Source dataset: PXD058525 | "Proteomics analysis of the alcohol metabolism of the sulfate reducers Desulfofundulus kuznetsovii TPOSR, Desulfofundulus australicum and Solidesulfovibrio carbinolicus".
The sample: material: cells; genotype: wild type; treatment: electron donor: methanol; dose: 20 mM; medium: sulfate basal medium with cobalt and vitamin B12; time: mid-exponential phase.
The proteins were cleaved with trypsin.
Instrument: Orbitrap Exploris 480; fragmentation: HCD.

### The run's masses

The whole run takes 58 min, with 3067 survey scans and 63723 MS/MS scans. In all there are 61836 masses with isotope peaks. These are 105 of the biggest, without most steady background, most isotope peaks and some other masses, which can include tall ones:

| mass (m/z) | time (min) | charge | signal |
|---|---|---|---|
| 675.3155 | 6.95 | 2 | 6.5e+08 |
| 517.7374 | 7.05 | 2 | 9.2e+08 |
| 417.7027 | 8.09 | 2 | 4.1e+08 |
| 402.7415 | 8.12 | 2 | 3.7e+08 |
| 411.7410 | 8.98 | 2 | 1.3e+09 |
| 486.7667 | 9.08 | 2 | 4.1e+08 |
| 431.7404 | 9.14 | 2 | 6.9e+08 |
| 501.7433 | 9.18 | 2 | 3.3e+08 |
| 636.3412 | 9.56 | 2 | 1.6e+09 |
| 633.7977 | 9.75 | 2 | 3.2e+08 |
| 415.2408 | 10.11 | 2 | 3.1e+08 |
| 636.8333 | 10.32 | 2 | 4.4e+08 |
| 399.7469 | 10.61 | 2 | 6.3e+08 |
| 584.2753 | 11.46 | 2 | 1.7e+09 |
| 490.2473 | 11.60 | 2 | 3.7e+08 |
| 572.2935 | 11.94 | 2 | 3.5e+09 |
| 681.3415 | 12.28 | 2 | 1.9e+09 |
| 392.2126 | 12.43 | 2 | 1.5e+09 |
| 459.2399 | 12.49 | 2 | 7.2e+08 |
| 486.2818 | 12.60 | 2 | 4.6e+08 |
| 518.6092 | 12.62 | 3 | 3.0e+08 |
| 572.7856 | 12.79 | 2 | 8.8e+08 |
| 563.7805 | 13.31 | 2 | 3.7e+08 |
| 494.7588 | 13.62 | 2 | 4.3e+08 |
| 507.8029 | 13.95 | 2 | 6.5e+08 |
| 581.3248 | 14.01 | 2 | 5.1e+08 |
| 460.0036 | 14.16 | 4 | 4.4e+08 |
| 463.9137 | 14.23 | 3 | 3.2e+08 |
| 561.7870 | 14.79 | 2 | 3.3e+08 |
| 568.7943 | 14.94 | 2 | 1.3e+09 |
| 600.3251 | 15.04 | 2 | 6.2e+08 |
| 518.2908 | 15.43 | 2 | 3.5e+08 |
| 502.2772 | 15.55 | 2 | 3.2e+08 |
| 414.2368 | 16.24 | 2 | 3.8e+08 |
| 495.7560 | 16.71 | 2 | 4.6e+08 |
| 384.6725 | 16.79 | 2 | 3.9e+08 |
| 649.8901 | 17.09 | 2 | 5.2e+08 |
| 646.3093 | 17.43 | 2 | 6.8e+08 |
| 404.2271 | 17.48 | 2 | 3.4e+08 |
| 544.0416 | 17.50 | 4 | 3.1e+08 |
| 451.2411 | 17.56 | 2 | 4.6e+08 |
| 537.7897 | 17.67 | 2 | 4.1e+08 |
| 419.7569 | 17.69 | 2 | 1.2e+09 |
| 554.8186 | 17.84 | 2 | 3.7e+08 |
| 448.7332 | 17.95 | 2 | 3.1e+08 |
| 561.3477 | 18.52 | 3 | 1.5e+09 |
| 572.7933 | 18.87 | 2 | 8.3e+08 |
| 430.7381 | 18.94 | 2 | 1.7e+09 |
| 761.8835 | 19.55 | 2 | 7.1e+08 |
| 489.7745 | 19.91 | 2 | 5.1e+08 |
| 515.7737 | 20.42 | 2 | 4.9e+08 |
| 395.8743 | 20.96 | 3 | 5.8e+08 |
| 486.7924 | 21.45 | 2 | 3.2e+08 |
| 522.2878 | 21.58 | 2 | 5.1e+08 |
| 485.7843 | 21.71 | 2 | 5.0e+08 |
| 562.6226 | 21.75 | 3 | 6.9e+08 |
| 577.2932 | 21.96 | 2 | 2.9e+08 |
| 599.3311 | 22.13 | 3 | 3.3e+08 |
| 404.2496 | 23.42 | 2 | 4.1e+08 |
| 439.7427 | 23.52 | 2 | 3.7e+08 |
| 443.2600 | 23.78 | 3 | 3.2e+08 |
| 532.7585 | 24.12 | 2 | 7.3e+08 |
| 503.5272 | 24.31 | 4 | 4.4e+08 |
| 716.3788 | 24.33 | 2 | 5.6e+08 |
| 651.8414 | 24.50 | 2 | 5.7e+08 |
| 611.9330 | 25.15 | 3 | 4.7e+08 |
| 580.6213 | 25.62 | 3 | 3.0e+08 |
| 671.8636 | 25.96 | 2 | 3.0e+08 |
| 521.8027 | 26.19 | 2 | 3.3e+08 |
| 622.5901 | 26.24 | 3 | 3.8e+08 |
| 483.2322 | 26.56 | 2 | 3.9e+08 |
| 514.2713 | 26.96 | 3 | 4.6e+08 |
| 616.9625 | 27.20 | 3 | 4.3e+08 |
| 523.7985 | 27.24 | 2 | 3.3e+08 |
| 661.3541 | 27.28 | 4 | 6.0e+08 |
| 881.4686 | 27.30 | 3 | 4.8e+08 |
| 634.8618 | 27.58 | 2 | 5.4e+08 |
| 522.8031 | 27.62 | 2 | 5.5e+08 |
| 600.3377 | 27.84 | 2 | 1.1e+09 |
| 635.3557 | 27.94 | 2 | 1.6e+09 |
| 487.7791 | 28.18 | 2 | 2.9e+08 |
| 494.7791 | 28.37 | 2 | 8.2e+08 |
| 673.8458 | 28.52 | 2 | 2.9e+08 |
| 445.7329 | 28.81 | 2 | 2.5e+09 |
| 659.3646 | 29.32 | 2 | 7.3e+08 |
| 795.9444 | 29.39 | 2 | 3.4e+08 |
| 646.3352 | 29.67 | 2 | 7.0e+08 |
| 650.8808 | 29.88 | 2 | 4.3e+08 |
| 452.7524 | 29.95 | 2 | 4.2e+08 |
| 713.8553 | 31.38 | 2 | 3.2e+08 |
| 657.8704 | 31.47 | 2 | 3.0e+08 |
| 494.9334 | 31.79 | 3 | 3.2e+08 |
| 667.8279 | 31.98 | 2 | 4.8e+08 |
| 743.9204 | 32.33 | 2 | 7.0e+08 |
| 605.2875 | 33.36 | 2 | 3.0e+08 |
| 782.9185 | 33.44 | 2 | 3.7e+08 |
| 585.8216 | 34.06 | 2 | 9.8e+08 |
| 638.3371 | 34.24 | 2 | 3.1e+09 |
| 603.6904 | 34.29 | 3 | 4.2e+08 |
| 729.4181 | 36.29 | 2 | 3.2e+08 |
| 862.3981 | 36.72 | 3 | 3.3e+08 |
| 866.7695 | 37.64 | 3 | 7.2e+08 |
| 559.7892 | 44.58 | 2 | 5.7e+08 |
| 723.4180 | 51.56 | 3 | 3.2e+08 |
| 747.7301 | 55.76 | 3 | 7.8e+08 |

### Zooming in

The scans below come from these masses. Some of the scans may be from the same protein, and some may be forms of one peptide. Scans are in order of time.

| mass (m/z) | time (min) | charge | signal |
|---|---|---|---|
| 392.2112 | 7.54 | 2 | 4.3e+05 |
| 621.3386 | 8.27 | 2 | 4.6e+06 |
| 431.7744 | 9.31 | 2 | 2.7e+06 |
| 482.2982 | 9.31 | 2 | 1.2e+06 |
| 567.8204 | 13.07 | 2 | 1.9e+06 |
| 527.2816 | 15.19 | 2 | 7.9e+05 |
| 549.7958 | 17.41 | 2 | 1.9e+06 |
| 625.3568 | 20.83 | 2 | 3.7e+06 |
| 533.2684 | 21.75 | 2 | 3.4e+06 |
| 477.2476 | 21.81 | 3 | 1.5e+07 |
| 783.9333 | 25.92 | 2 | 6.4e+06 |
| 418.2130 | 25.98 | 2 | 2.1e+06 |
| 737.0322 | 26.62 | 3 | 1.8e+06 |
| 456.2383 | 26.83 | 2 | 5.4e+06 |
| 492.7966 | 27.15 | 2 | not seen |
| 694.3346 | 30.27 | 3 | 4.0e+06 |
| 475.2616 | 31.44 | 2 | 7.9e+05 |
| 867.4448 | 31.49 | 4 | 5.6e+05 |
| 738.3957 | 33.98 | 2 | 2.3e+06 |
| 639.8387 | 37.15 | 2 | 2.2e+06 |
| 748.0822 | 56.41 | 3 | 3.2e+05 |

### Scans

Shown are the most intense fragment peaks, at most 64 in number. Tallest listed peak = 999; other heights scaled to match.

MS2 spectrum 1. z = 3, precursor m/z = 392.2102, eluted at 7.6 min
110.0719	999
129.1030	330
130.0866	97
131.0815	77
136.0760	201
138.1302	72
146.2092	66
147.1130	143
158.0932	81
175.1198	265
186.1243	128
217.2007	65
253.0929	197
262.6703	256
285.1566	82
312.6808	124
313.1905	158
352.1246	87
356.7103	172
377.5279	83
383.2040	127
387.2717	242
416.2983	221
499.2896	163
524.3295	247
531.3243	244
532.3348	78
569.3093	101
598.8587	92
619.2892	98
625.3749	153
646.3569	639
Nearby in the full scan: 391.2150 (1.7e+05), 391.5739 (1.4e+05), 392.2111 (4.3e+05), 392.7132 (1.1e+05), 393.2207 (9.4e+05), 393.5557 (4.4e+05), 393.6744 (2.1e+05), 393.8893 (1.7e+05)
Interpreted peaks: none
Best hit: no confident match

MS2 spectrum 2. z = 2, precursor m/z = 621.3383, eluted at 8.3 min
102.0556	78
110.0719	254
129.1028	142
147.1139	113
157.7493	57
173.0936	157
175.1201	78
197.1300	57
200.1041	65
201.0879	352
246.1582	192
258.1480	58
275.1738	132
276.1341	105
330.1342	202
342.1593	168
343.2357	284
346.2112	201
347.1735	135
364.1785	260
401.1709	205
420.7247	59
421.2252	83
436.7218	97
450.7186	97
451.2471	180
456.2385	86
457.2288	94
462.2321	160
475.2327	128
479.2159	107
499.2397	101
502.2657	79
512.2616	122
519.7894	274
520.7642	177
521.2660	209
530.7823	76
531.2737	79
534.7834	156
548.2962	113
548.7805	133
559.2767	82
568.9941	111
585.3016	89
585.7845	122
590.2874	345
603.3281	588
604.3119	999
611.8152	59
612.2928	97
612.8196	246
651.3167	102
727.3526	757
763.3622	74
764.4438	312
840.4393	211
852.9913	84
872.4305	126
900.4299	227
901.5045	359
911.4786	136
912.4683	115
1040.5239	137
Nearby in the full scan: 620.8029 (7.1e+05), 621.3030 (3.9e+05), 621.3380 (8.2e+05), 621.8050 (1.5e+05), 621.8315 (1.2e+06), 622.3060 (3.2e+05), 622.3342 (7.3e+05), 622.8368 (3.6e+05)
Interpreted peaks: none
Best hit: unidentified

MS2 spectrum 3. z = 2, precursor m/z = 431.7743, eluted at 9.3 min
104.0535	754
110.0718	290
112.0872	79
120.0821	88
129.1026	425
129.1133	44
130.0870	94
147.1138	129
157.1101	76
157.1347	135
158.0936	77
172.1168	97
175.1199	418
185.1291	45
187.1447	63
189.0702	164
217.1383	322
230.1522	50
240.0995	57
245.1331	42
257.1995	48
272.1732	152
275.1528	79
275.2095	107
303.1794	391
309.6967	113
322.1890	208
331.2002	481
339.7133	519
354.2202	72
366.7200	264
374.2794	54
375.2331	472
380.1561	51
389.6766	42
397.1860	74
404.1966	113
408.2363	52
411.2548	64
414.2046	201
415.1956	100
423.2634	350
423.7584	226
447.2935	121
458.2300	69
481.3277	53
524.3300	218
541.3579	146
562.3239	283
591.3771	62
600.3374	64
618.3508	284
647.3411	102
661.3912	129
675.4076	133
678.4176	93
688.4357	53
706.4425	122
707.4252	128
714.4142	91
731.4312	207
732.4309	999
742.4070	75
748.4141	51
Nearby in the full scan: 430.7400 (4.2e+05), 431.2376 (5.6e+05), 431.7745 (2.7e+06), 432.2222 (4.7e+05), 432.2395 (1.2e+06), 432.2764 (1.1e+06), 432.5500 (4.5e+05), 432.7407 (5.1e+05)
Interpreted peaks:
175.1199,y1
272.1732,y2
541.3579,y4
678.4176,y5
339.7133,y5(2+)
375.2331,y6(2+)
185.1291,b2
322.1890,b3
591.3771,b5
688.4357,b6
157.1101,y1-H2O
158.0936,y1-NH3
411.2548,y3-NH3
524.3300,y4-NH3
661.3912,y5-NH3
331.2002,y5-NH3(2+)
732.4309,y6-NH3
366.7200,y6-NH3(2+)
157.1347,a2
423.2634,p-NH3(2+)
110.0718,imm. H
112.0872,imm. R-NH3
129.1133,imm. R
Best hit: IAHLRPR (probable, 95%)
Source protein: Asparagine--tRNA ligase (asnS, A0A4P6HN73, Solidesulfovibrio carbinolicus)

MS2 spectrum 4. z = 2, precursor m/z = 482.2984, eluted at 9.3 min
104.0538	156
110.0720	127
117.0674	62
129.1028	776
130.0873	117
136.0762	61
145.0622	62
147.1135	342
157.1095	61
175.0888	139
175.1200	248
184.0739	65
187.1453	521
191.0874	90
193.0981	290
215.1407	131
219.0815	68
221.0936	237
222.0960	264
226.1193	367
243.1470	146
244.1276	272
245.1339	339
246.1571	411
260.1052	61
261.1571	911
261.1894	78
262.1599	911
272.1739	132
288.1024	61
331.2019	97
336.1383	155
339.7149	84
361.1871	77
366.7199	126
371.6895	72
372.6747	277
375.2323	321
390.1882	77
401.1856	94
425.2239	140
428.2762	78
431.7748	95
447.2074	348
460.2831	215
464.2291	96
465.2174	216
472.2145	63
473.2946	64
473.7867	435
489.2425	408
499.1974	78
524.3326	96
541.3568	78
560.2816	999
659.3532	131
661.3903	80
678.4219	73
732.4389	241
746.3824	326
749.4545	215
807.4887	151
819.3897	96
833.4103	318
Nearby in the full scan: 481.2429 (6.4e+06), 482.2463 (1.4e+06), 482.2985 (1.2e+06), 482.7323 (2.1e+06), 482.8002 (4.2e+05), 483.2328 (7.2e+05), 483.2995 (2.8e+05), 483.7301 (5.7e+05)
Against scan 3, this peptide measures about 101.05 Da heavier. The two peak together, so the shorter may have broken off the longer in the ion source. Shared peaks include scan 3's y1, y2, y4, y5, y5(2+) and y6(2+).
Interpreted peaks:
175.1200,y1
272.1739,y2
428.2762,y3
541.3568,y4
678.4219,y5
339.7149,y5(2+)
749.4545,y6
375.2323,y6(2+)
431.7748,y7(2+)
215.1407,b2
157.1095,y1-H2O
524.3326,y4-NH3
661.3903,y5-NH3
331.2019,y5-NH3(2+)
366.7199,y6-NH3(2+)
187.1453,a2
473.2946,p-H2O(2+)
473.7867,p-NH3(2+)
110.0720,imm. H
Best hit: TIAHLRPR (secure, 99%)
Source protein: Asparagine--tRNA ligase (asnS, A0A4P6HN73, Solidesulfovibrio carbinolicus)
Probable second peptide in the scan: MSSVAANER, 2+, precursor 482.73. Ions: b2 219.0815, y4 489.2425, y5 560.2816, y6 659.3532, y7 746.3824

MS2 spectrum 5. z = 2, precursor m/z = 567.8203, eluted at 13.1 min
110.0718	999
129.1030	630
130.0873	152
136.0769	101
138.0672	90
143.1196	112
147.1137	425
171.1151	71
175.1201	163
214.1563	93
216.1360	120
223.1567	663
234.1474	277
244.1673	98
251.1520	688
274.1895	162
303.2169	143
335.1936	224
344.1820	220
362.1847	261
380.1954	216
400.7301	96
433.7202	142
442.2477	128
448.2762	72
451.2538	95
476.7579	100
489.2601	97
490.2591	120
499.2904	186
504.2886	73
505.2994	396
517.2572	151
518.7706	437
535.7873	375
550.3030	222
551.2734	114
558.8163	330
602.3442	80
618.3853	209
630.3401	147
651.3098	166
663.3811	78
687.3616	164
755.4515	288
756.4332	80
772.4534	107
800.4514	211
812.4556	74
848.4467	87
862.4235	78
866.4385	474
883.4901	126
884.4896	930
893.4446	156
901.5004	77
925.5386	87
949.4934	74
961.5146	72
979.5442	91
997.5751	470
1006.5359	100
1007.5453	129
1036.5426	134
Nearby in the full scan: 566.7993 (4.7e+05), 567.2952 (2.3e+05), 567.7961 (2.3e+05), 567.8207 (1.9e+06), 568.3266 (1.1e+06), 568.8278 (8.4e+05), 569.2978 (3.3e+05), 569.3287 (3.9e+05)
Interpreted peaks:
147.1137,y1
234.1474,y2
335.1936,y3
448.2762,y4
505.2994,y5
618.3853,y6
755.4515,y7
884.4896,y8
997.5751,y9
499.2904,y9(2+)
251.1520,b2
380.1954,b3
517.2572,b4
630.3401,b5
687.3616,b6
344.1820,b6(2+)
800.4514,b7
400.7301,b7(2+)
901.5004,b8
451.2538,b8(2+)
129.1030,y1-H2O
130.0873,y1-NH3
216.1360,y2-H2O
979.5442,y9-H2O
362.1847,b3-H2O
883.4901,b8-H2O
442.2477,b8-H2O(2+)
223.1567,a2
489.2601,a4
602.3442,a5
772.4534,a7
558.8163,p-H2O(2+)
143.1196,int IG-CO
171.1151,int IG
110.0718,imm. H
Best hit: HLEHIGLTSK (secure, 99%)
Source protein: ATPase AAA-type core domain-containing protein (C3Y92_03170, A0A4P6HIR0, Solidesulfovibrio carbinolicus)

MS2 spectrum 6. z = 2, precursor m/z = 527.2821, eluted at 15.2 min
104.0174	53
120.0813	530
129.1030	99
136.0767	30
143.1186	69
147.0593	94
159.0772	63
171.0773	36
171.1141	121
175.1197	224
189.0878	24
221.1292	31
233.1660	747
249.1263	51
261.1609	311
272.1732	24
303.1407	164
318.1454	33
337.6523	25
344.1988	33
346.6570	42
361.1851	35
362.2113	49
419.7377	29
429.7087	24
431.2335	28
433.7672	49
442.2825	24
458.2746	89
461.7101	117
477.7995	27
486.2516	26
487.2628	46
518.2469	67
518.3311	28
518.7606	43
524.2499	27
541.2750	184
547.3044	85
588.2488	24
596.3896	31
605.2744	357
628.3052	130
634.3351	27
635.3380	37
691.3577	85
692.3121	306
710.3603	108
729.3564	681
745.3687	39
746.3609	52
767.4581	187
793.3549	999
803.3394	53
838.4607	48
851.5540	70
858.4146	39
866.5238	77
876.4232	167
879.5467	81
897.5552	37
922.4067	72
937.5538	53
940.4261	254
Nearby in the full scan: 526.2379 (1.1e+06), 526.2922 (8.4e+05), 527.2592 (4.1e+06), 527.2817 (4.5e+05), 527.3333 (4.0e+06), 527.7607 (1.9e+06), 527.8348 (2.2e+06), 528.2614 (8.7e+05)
Interpreted peaks:
175.1197,y1
547.3044,y5
710.3603,y6
838.4607,y7
419.7377,y7(2+)
344.1988,b3
518.7606,p-NH3(2+)
136.0767,imm. Y
Best hit: TNKYGAMLR (probable, 90%)
Source protein: Asparagine--tRNA ligase (asnS, A0A4P6HN73, Solidesulfovibrio carbinolicus)
Probable second peptide in the scan: IFTSPM[Oxidation]GER, 2+, precursor 527.26. Ions: b2 261.1609, y3 361.1851, b3 362.2113, y5 605.2744, y7 793.3549, y8 940.4261

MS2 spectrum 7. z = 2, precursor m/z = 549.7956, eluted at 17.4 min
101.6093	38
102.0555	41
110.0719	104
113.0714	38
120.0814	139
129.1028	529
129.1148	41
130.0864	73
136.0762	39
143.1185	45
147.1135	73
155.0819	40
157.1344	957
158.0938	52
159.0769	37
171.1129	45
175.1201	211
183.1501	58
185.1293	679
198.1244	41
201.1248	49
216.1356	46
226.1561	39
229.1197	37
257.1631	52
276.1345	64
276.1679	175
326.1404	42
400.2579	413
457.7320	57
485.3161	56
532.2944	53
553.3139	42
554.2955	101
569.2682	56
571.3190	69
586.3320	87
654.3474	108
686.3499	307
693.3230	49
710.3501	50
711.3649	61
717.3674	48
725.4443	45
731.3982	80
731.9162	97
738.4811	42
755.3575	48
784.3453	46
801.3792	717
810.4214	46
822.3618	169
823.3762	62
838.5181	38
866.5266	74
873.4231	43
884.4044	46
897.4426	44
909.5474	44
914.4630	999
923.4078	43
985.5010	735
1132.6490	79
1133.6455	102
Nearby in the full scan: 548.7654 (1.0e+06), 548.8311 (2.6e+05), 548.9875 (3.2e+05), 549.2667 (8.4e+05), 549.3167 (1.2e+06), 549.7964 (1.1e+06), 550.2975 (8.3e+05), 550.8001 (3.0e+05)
Interpreted peaks: none
Best hit: not identified

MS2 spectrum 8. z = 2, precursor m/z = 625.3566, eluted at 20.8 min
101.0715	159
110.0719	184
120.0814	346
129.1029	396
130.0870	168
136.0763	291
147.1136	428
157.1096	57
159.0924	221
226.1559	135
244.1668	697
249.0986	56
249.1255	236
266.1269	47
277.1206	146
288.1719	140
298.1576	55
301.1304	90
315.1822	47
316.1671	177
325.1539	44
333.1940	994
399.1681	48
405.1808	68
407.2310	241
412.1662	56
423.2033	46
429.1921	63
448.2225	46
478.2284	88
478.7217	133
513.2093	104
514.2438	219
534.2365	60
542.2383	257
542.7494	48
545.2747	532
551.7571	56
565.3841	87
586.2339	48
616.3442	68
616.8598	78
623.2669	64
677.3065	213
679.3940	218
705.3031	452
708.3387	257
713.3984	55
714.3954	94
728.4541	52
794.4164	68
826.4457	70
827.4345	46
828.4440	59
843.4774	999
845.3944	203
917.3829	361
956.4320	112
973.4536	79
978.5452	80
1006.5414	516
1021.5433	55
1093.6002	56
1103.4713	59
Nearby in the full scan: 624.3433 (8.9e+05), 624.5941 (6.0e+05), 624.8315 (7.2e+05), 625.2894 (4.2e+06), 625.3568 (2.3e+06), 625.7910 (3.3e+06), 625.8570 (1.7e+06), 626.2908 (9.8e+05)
Interpreted peaks:
147.1136,y1
244.1668,y2
407.2310,y3
1093.6002,y9
565.3841,b5
728.4541,b6
843.4774,b7
1006.5414,b8
129.1029,y1-H2O
130.0870,y1-NH3
226.1559,y2-H2O
826.4457,b7-NH3
978.5452,a8
616.3442,p-H2O(2+)
136.0763,imm. Y
Best hit: RPVIVYDYPK (secure, 99%)
Source protein: Asparagine--tRNA ligase (asnS, A0A4P6HN73, Solidesulfovibrio carbinolicus)
Probable second peptide in the scan: FEQHYPDWK, 2+, precursor 625.29. Ions: b2 277.1206, y2 333.1940, b3 405.1808, y3 448.2225, b4 542.2383, y4 545.2747, b5 705.3031, y5 708.3387, y6 845.3944, b7 917.3829, y7 973.4536, b8 1103.4713

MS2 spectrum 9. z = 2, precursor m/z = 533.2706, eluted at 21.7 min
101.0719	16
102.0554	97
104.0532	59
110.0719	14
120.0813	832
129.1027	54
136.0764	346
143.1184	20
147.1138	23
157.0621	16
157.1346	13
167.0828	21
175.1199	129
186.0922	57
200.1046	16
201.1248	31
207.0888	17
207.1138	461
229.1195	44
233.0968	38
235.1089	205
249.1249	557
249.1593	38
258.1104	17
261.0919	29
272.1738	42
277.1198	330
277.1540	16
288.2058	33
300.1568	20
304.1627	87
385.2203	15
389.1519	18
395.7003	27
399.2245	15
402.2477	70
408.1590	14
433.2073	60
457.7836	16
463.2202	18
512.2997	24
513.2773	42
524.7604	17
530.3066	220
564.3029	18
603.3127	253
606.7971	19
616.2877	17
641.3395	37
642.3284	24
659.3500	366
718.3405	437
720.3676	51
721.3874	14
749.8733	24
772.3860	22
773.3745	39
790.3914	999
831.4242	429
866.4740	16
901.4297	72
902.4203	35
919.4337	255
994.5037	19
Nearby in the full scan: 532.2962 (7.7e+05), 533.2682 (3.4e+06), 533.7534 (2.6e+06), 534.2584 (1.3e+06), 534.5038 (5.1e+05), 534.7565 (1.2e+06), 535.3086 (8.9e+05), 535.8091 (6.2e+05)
Interpreted peaks:
175.1199,y1
304.1627,y2
433.2073,y3
603.3127,y5
718.3405,y6
831.4242,y7
235.1089,b2
463.2202,b4
207.1138,a2
300.1568,int LDA
399.2245,int LDAV
102.0554,imm. E
136.0764,imm. Y
Best hit: AYLDAVEER (secure, 99%)
Source protein: ATPase AAA-type core domain-containing protein (C3Y92_03170, A0A4P6HIR0, Solidesulfovibrio carbinolicus)

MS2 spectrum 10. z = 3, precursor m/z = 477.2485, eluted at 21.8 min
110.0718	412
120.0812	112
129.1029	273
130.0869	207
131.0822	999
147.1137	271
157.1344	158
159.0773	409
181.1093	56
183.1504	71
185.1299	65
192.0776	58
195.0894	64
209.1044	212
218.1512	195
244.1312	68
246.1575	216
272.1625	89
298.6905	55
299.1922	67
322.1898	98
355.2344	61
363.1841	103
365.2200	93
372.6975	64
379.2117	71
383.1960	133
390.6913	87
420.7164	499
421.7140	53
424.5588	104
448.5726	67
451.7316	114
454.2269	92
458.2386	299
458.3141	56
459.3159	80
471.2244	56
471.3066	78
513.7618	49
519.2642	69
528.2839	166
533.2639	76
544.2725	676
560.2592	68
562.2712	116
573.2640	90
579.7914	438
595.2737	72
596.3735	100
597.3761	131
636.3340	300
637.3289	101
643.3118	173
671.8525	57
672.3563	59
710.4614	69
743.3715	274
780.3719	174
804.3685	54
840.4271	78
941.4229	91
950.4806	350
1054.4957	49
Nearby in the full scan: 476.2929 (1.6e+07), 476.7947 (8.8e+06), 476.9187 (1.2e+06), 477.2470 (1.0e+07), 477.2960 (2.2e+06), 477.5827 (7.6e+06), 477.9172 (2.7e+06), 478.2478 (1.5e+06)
Interpreted peaks:
147.1137,y1
218.1512,y2
365.2200,y3
528.2839,y4
643.3118,y5
780.3719,y6
390.6913,y6(2+)
950.4806,y8
544.2725,y9(2+)
579.7914,y10(2+)
636.3340,y11(2+)
424.5588,y11(3+)
671.8525,y12(2+)
159.0773,b2
272.1625,b3
451.7316,b9(2+)
533.2639,b10(2+)
129.1029,y1-H2O
130.0869,y1-NH3
131.0822,a2
157.1344,int AL-CO
181.1093,int AH-CO
185.1299,int AL
195.0894,int HG
209.1044,int AH
322.1898,int LAH
379.2117,int LAHG
110.0718,imm. H
120.0812,imm. F
672.3563,y12(2+) 13C
Best hit: SALAHGIHDYFAK (secure, 99%)
Source protein: Asparagine--tRNA ligase (asnS, A0A4P6HN73, Solidesulfovibrio carbinolicus)
Probable second peptide in the scan: LPGLDPDAR, 2+, precursor 477.26. Ions: y2 246.1575, y4 458.2386, y5 573.2640, y7 743.3715, y8 840.4271

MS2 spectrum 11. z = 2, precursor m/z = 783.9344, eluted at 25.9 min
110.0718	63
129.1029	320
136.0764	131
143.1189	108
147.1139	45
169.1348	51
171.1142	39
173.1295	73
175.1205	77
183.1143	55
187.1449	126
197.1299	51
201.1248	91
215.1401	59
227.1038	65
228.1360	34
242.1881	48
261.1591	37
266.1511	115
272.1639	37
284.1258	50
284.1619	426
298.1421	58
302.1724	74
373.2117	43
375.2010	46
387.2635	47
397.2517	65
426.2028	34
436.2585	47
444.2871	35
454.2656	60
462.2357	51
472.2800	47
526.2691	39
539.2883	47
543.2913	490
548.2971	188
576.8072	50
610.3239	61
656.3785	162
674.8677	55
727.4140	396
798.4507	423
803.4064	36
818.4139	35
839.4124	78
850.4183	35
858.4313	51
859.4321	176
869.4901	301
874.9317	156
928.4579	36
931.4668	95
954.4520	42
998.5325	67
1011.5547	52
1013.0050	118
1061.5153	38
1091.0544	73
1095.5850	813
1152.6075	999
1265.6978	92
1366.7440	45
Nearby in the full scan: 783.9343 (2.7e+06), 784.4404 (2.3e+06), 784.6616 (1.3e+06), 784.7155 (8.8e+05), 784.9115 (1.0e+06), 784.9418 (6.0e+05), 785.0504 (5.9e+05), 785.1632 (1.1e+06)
Interpreted peaks:
175.1205,y1
375.2010,y3
543.2913,y5
656.3785,y6
727.4140,y7
798.4507,y8
869.4901,y9
998.5325,y10
1095.5850,y11
548.2971,y11(2+)
1152.6075,y12
576.8072,y12(2+)
1265.6978,y13
1366.7440,y14
201.1248,b2
302.1724,b3
472.2800,b5
526.2691,y5-NH3
539.2883,y11-H2O(2+)
674.8677,y14-H2O(2+)
183.1143,b2-H2O
284.1619,b3-H2O
397.2517,b4-H2O
454.2656,b5-H2O
173.1295,a2
444.2871,a5
143.1189,int LG-CO
171.1142,int LG
187.1449,int TL-CO
197.1299,int TL-H2O
215.1401,int TL
227.1038,int PE
272.1639,int TLG
284.1258,int GPE
298.1421,int PEA
373.2117,int TTLG
Best hit: VTTLGPEAAALPAAER (secure, 99%)
Source protein: Asparagine--tRNA ligase (asnS, A0A4P6HN73, Solidesulfovibrio carbinolicus)

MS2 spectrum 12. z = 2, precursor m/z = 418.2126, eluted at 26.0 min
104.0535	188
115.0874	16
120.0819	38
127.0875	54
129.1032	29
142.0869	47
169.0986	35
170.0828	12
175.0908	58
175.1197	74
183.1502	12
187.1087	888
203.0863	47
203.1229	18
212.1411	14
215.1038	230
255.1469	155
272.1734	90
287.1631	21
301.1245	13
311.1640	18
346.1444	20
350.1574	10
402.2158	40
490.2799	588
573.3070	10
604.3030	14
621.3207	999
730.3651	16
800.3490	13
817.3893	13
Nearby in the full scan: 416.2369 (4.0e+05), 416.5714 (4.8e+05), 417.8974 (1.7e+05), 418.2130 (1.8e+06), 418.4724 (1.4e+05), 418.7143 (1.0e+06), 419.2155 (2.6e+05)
Interpreted peaks:
175.1197,y1
272.1734,y2
490.2799,y4
621.3207,y5
311.1640,y5(2+)
215.1038,b2
346.1444,b3
255.1469,y2-NH3
402.2158,y3-NH3
187.1087,a2
175.0908,int MA-CO
203.0863,int MA
350.1574,int MAF
104.0535,imm. M
120.0819,imm. F
Best hit: DVMAFPR (secure, 98%)
Source protein: Asparagine--tRNA ligase (asnS, A0A4P6HN73, Solidesulfovibrio carbinolicus)

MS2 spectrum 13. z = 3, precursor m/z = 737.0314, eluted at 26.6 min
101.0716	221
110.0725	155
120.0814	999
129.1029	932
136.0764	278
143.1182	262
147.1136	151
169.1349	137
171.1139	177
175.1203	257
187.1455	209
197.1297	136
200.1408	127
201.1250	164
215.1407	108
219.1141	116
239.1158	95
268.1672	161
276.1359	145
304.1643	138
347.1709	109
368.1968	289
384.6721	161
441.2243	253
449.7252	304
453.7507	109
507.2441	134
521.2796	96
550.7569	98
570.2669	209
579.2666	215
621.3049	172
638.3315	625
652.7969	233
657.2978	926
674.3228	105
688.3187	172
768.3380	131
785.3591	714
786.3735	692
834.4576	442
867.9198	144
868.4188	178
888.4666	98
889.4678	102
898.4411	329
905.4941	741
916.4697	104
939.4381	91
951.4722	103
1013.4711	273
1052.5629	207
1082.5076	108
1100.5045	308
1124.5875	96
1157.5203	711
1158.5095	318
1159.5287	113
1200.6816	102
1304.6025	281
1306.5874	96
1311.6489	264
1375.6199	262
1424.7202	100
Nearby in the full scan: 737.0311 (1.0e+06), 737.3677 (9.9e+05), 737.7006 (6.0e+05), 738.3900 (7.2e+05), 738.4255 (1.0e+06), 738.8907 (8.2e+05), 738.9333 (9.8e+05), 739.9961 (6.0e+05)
Interpreted peaks:
175.1203,y1
304.1643,y2
441.2243,y3
570.2669,y4
657.2978,y5
785.3591,y6
898.4411,y7
449.7252,y7(2+)
1013.4711,y8
507.2441,y8(2+)
1100.5045,y9
550.7569,y9(2+)
1157.5203,y10
579.2666,y10(2+)
1304.6025,y11
652.7969,y11(2+)
1375.6199,y12
688.3187,y12(2+)
786.3735,y14(2+)
867.9198,y15(2+)
200.1408,b2
638.3315,b5
368.1968,b6(2+)
834.4576,b7
905.4941,b8
1052.5629,b9
1311.6489,b12
1424.7202,b13
768.3380,y6-NH3
384.6721,y6-NH3(2+)
1082.5076,y9-H2O
621.3049,b5-NH3
888.4666,b8-NH3
143.1182,int VA-CO
169.1349,int PV-CO
171.1139,int VA
197.1297,int PV
219.1141,int AF
268.1672,int PVA
276.1359,int FQ
347.1709,int AFQ
101.0716,imm. Q
110.0725,imm. H
120.0814,imm. F
136.0764,imm. Y
868.4188,y15(2+) 13C
889.4678,b8-NH3 13C
Best hit: KAFQYPVAFGSDLQSEHER (secure, 99%)
Source protein: Asparagine--tRNA ligase (asnS, A0A4P6HN73, Solidesulfovibrio carbinolicus)

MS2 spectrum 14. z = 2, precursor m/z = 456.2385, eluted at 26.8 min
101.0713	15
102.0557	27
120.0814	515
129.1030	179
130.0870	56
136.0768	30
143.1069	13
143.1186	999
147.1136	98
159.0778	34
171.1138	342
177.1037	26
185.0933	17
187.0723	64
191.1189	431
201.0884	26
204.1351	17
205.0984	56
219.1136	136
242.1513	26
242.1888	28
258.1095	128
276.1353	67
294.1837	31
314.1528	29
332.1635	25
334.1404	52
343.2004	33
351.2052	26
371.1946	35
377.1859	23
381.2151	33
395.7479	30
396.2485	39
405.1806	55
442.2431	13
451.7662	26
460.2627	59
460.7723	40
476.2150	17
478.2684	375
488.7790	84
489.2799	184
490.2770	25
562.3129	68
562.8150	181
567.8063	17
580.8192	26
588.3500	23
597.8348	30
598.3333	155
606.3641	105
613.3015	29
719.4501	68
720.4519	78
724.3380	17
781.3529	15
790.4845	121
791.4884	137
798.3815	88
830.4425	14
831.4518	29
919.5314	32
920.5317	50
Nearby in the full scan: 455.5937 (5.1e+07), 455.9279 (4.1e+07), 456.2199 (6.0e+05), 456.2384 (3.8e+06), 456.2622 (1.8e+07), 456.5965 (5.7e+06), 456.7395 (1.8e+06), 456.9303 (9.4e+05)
Interpreted peaks:
147.1136,y1
204.1351,y2
351.2052,y3
613.3015,y5
798.3815,y7
171.1138,b2
129.1030,y1-H2O
130.0870,y1-NH3
724.3380,y6-NH3
781.3529,y7-NH3
143.1186,a2
101.0713,imm. Q
120.0814,imm. F
Best hit: LGQDFFGK (secure, 99%)
Source protein: Asparagine--tRNA ligase (asnS, A0A4P6HN73, Solidesulfovibrio carbinolicus)
Probable second peptide in the scan: AVAFGEALKPSFK, 3+, precursor 455.59. Ions: b3 242.1513, y2 294.1837, y3 381.2151, y4 478.2684, y5 606.3641, y6 719.4501, y7 790.4845, y8 919.5314

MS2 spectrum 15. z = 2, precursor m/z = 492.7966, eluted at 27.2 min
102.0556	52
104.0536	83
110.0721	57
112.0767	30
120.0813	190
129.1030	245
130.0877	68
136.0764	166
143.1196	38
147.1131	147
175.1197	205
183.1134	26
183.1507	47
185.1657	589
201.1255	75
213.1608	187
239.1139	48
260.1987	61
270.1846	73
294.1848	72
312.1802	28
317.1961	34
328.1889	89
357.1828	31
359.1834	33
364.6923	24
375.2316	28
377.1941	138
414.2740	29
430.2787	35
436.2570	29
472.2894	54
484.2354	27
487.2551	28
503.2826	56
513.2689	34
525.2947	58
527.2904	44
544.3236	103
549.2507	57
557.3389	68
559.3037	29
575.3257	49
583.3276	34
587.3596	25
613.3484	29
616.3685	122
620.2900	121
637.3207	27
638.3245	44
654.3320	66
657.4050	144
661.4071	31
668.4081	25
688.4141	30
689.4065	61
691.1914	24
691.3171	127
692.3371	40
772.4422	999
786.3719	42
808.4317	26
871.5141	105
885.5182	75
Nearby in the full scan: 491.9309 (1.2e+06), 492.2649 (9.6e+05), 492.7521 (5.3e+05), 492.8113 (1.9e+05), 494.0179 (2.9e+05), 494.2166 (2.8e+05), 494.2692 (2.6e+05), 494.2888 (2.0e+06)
Interpreted peaks:
175.1197,y1
317.1961,y3
430.2787,y4
544.3236,y5
657.4050,y6
772.4422,y7
885.5182,y8
213.1608,b2
328.1889,b3
668.4081,b6
527.2904,y5-NH3
185.1657,a2
Best hit: VIDLNLAAR (secure, 99%)
Source protein: ATPase AAA-type core domain-containing protein (C3Y92_03170, A0A4P6HIR0, Solidesulfovibrio carbinolicus)

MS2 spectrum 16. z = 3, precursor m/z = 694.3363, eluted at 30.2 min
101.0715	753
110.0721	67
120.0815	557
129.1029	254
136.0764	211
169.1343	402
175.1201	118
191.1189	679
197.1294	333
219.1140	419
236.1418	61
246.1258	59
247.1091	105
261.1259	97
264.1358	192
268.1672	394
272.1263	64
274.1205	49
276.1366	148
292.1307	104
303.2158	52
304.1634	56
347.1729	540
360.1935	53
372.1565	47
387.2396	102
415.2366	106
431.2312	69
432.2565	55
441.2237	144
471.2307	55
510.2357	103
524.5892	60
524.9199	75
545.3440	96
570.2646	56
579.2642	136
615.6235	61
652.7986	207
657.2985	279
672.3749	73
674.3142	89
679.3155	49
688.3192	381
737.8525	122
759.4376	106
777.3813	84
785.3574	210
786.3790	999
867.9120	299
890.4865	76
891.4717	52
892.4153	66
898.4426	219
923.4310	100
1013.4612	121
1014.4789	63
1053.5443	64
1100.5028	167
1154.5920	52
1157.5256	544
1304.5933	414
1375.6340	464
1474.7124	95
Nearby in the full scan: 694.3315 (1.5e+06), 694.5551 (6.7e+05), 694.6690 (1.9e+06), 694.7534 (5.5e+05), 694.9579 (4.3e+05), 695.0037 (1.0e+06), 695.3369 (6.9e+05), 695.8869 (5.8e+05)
Against scan 13, the neutral mass is about 128.09 Da lighter. Recurring here: scan 13's y10, y10(2+), y11, y11(2+), y12, y12(2+), y14(2+) and y15(2+). Shifted by that mass: scan 13's b5 to 510.2357 (b4 here).
Interpreted peaks:
175.1201,y1
304.1634,y2
441.2237,y3
570.2646,y4
657.2985,y5
785.3574,y6
898.4426,y7
1013.4612,y8
1100.5028,y9
1157.5256,y10
579.2642,y10(2+)
1304.5933,y11
652.7986,y11(2+)
1375.6340,y12
688.3192,y12(2+)
1474.7124,y13
737.8525,y13(2+)
786.3790,y14(2+)
867.9120,y15(2+)
219.1140,b2
347.1729,b3
510.2357,b4
679.3155,y12-H2O(2+)
777.3813,y14-H2O(2+)
923.4310,y16-NH3(2+)
191.1189,a2
169.1343,int PV-CO
197.1294,int PV
261.1259,int YP
264.1358,int QY-CO
268.1672,int PVA
276.1366,int FQ
292.1307,int QY
360.1935,int YPV
415.2366,int PVAF
431.2312,int YPVA
101.0715,imm. Q
110.0721,imm. H
120.0815,imm. F
136.0764,imm. Y
Best hit: AFQYPVAFGSDLQSEHER (secure, 99%)
Source protein: Asparagine--tRNA ligase (asnS, A0A4P6HN73, Solidesulfovibrio carbinolicus)

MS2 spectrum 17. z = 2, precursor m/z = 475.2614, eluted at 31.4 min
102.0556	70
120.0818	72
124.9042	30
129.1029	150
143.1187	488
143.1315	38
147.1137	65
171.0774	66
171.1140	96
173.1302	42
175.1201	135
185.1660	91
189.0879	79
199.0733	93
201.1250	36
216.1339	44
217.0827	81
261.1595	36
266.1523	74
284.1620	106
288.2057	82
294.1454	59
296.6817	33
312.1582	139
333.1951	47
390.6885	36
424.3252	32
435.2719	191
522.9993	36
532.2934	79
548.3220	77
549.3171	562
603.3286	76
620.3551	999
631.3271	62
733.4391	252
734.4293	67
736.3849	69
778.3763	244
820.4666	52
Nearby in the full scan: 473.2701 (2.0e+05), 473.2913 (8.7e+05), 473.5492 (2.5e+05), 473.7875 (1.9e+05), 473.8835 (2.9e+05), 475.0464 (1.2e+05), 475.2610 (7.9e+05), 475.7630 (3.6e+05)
Interpreted peaks:
175.1201,y1
288.2057,y2
435.2719,y3
549.3171,y4
620.3551,y5
733.4391,y6
820.4666,y7
217.0827,b2
532.2934,y4-NH3
603.3286,y5-NH3
199.0733,b2-H2O
312.1582,b3-H2O
102.0556,a1
189.0879,a2
173.1302,int SI-CO
201.1250,int SI
261.1595,int FL
120.0818,imm. F
Best hit: ESIANFLR (secure, 99%)
Source protein: ATPase AAA-type core domain-containing protein (C3Y92_03170, A0A4P6HIR0, Solidesulfovibrio carbinolicus)

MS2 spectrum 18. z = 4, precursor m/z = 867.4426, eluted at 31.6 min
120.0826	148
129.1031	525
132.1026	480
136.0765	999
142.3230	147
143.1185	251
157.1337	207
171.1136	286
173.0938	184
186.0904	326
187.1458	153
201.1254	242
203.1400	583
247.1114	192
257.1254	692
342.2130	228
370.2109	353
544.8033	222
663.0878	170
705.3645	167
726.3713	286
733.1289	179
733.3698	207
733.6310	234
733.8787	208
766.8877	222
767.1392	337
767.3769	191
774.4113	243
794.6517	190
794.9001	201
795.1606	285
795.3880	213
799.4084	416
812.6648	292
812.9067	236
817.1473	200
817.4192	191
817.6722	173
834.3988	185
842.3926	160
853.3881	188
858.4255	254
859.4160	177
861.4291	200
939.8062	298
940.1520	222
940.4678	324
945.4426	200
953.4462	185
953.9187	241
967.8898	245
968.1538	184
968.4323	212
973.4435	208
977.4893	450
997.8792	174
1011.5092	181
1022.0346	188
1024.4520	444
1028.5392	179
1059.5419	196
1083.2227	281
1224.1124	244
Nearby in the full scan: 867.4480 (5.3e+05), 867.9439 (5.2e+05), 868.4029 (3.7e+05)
Interpreted peaks: none
Best hit: none found

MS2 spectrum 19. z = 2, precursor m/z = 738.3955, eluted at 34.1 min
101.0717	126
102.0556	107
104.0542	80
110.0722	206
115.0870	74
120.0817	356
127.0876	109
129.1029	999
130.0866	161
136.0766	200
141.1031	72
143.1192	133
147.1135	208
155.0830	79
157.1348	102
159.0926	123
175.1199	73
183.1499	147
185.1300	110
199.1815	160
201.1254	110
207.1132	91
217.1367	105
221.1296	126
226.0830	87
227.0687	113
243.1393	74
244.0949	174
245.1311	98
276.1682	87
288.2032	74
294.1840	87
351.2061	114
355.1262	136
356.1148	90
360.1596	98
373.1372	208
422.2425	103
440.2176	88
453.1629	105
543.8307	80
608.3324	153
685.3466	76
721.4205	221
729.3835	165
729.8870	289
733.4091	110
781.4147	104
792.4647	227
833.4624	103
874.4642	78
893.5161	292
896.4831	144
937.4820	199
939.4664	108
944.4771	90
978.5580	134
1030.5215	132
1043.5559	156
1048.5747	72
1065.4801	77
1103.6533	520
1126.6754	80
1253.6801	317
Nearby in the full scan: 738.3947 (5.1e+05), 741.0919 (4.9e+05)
Interpreted peaks:
147.1135,y1
294.1840,y2
351.2061,y3
422.2425,y4
721.4205,y7
792.4647,y8
893.5161,y9
1103.6533,y11
244.0949,b2
373.1372,b3
129.1029,y1-H2O
130.0866,y1-NH3
226.0830,b2-H2O
227.0687,b2-NH3
355.1262,b3-H2O
356.1148,b3-NH3
453.1629,b4-NH3
937.4820,b9-H2O
101.0717,a1
729.3835,p-H2O(2+)
729.8870,p-NH3(2+)
157.1348,int AI-CO
185.1300,int AI
201.1254,int IS
102.0556,imm. E
120.0817,imm. F
Best hit: QDEPLTAISVAGFK (secure, 99%)
Source protein: ATPase AAA-type core domain-containing protein (C3Y92_03170, A0A4P6HIR0, Solidesulfovibrio carbinolicus)

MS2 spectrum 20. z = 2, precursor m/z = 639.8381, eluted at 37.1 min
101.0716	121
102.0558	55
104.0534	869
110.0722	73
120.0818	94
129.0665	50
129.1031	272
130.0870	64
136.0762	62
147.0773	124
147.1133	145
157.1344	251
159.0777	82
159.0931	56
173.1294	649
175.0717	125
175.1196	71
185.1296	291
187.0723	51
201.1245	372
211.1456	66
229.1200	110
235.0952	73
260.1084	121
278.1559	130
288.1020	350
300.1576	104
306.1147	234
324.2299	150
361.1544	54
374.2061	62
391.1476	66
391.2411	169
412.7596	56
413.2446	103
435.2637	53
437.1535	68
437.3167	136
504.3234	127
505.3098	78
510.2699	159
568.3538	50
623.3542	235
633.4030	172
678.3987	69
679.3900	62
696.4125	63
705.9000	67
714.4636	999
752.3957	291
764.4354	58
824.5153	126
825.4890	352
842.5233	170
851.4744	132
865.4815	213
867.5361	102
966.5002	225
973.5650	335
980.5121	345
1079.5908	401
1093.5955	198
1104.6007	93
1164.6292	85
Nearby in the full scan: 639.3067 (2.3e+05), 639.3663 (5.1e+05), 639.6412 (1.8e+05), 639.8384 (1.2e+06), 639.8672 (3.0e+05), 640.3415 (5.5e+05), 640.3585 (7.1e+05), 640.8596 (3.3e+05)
Interpreted peaks:
147.1133,y1
278.1559,y2
391.2411,y3
504.3234,y4
714.4636,y6
842.5233,y7
973.5650,y8
1104.6007,y9
175.0717,b2
306.1147,b3
437.1535,b4
129.1031,y1-H2O
130.0870,y1-NH3
825.4890,y7-NH3
288.1020,b3-H2O
147.0773,a2
211.1456,int PL
260.1084,int MQ
324.2299,int PLL
391.1476,int MMQ
437.3167,int PLLL
568.3538,int PLLLM
101.0716,imm. Q
104.0534,imm. M
Best hit: SSMMQPLLLMK (secure, 99%)
Source protein: ATPase AAA-type core domain-containing protein (C3Y92_03170, A0A4P6HIR0, Solidesulfovibrio carbinolicus)
Probable second peptide in the scan: LALDLEIATYR, 2+, precursor 639.36. Ions: y1 175.1196, b2 185.1296, b4 413.2446, y4 510.2699, y5 623.3542, y6 752.3957, y7 865.4815, y8 980.5121, y9 1093.5955, y10 1164.6292

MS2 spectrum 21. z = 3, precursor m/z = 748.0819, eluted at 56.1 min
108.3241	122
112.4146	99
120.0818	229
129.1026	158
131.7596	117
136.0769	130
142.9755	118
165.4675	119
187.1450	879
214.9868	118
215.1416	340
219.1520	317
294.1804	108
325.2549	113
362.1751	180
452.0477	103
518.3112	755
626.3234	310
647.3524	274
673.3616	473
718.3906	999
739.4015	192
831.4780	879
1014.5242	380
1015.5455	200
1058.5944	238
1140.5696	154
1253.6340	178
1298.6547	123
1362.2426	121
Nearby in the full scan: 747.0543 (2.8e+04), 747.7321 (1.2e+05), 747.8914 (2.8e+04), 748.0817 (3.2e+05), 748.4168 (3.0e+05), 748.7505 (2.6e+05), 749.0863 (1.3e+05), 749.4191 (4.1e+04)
Interpreted peaks:
518.3112,y4
647.3524,y5
718.3906,y6
831.4780,y7
1058.5944,y9
362.1751,b3
673.3616,b6
1298.6547,b12
219.1520,a2
187.1450,int TL-CO
215.1416,int TL
120.0818,imm. F
Best hit: FVDPTLPATLENLLAEPFVR (probable, 90%)
Source protein: Asparagine--tRNA ligase (asnS, A0A4P6HN73, Solidesulfovibrio carbinolicus)

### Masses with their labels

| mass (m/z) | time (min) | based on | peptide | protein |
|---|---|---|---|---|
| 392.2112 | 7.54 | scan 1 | unassigned | - |
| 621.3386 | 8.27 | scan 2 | unassigned | - |
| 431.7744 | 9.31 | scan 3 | IAHLRPR | asnS |
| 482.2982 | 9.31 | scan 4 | TIAHLRPR | asnS |
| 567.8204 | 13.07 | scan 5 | HLEHIGLTSK | ATPase AAA-type core domain-containing protein (A0A4P6HIR0) |
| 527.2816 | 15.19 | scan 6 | TNKYGAMLR | asnS |
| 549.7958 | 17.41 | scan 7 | unassigned | - |
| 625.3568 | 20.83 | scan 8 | RPVIVYDYPK | asnS |
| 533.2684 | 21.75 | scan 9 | AYLDAVEER | ATPase AAA-type core domain-containing protein (A0A4P6HIR0) |
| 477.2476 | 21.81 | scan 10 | SALAHGIHDYFAK | asnS |
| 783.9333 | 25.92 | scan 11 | VTTLGPEAAALPAAER | asnS |
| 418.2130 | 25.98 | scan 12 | DVMAFPR | asnS |
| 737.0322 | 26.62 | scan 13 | KAFQYPVAFGSDLQSEHER | asnS |
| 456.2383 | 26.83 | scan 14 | LGQDFFGK | asnS |
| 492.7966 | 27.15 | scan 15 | VIDLNLAAR | ATPase AAA-type core domain-containing protein (A0A4P6HIR0) |
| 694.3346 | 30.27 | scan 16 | AFQYPVAFGSDLQSEHER | asnS |
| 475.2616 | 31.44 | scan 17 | ESIANFLR | ATPase AAA-type core domain-containing protein (A0A4P6HIR0) |
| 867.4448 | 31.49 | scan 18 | unassigned | - |
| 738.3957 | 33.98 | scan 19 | QDEPLTAISVAGFK | ATPase AAA-type core domain-containing protein (A0A4P6HIR0) |
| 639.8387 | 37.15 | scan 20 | SSMMQPLLLMK | ATPase AAA-type core domain-containing protein (A0A4P6HIR0) |
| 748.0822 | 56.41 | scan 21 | FVDPTLPATLENLLAEPFVR | asnS |

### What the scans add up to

- Scans 3, 4, 6, 8, 10, 11, 12, 13, 14, 16 and 21: 11 peptides of Asparagine--tRNA ligase (asnS, A0A4P6HN73, Solidesulfovibrio carbinolicus). These scans cover residues 121-137, 140-152, 177-200, 287-306, 321-339, 348-357 and 449-455 of its 462 residues.
- Scans 5, 9, 15, 17, 19 and 20: 6 peptides of ATPase AAA-type core domain-containing protein (C3Y92_03170, A0A4P6HIR0, Solidesulfovibrio carbinolicus). These scans cover residues 2-24, 49-59, 145-152, 261-270 and 427-435 of its 441 residues.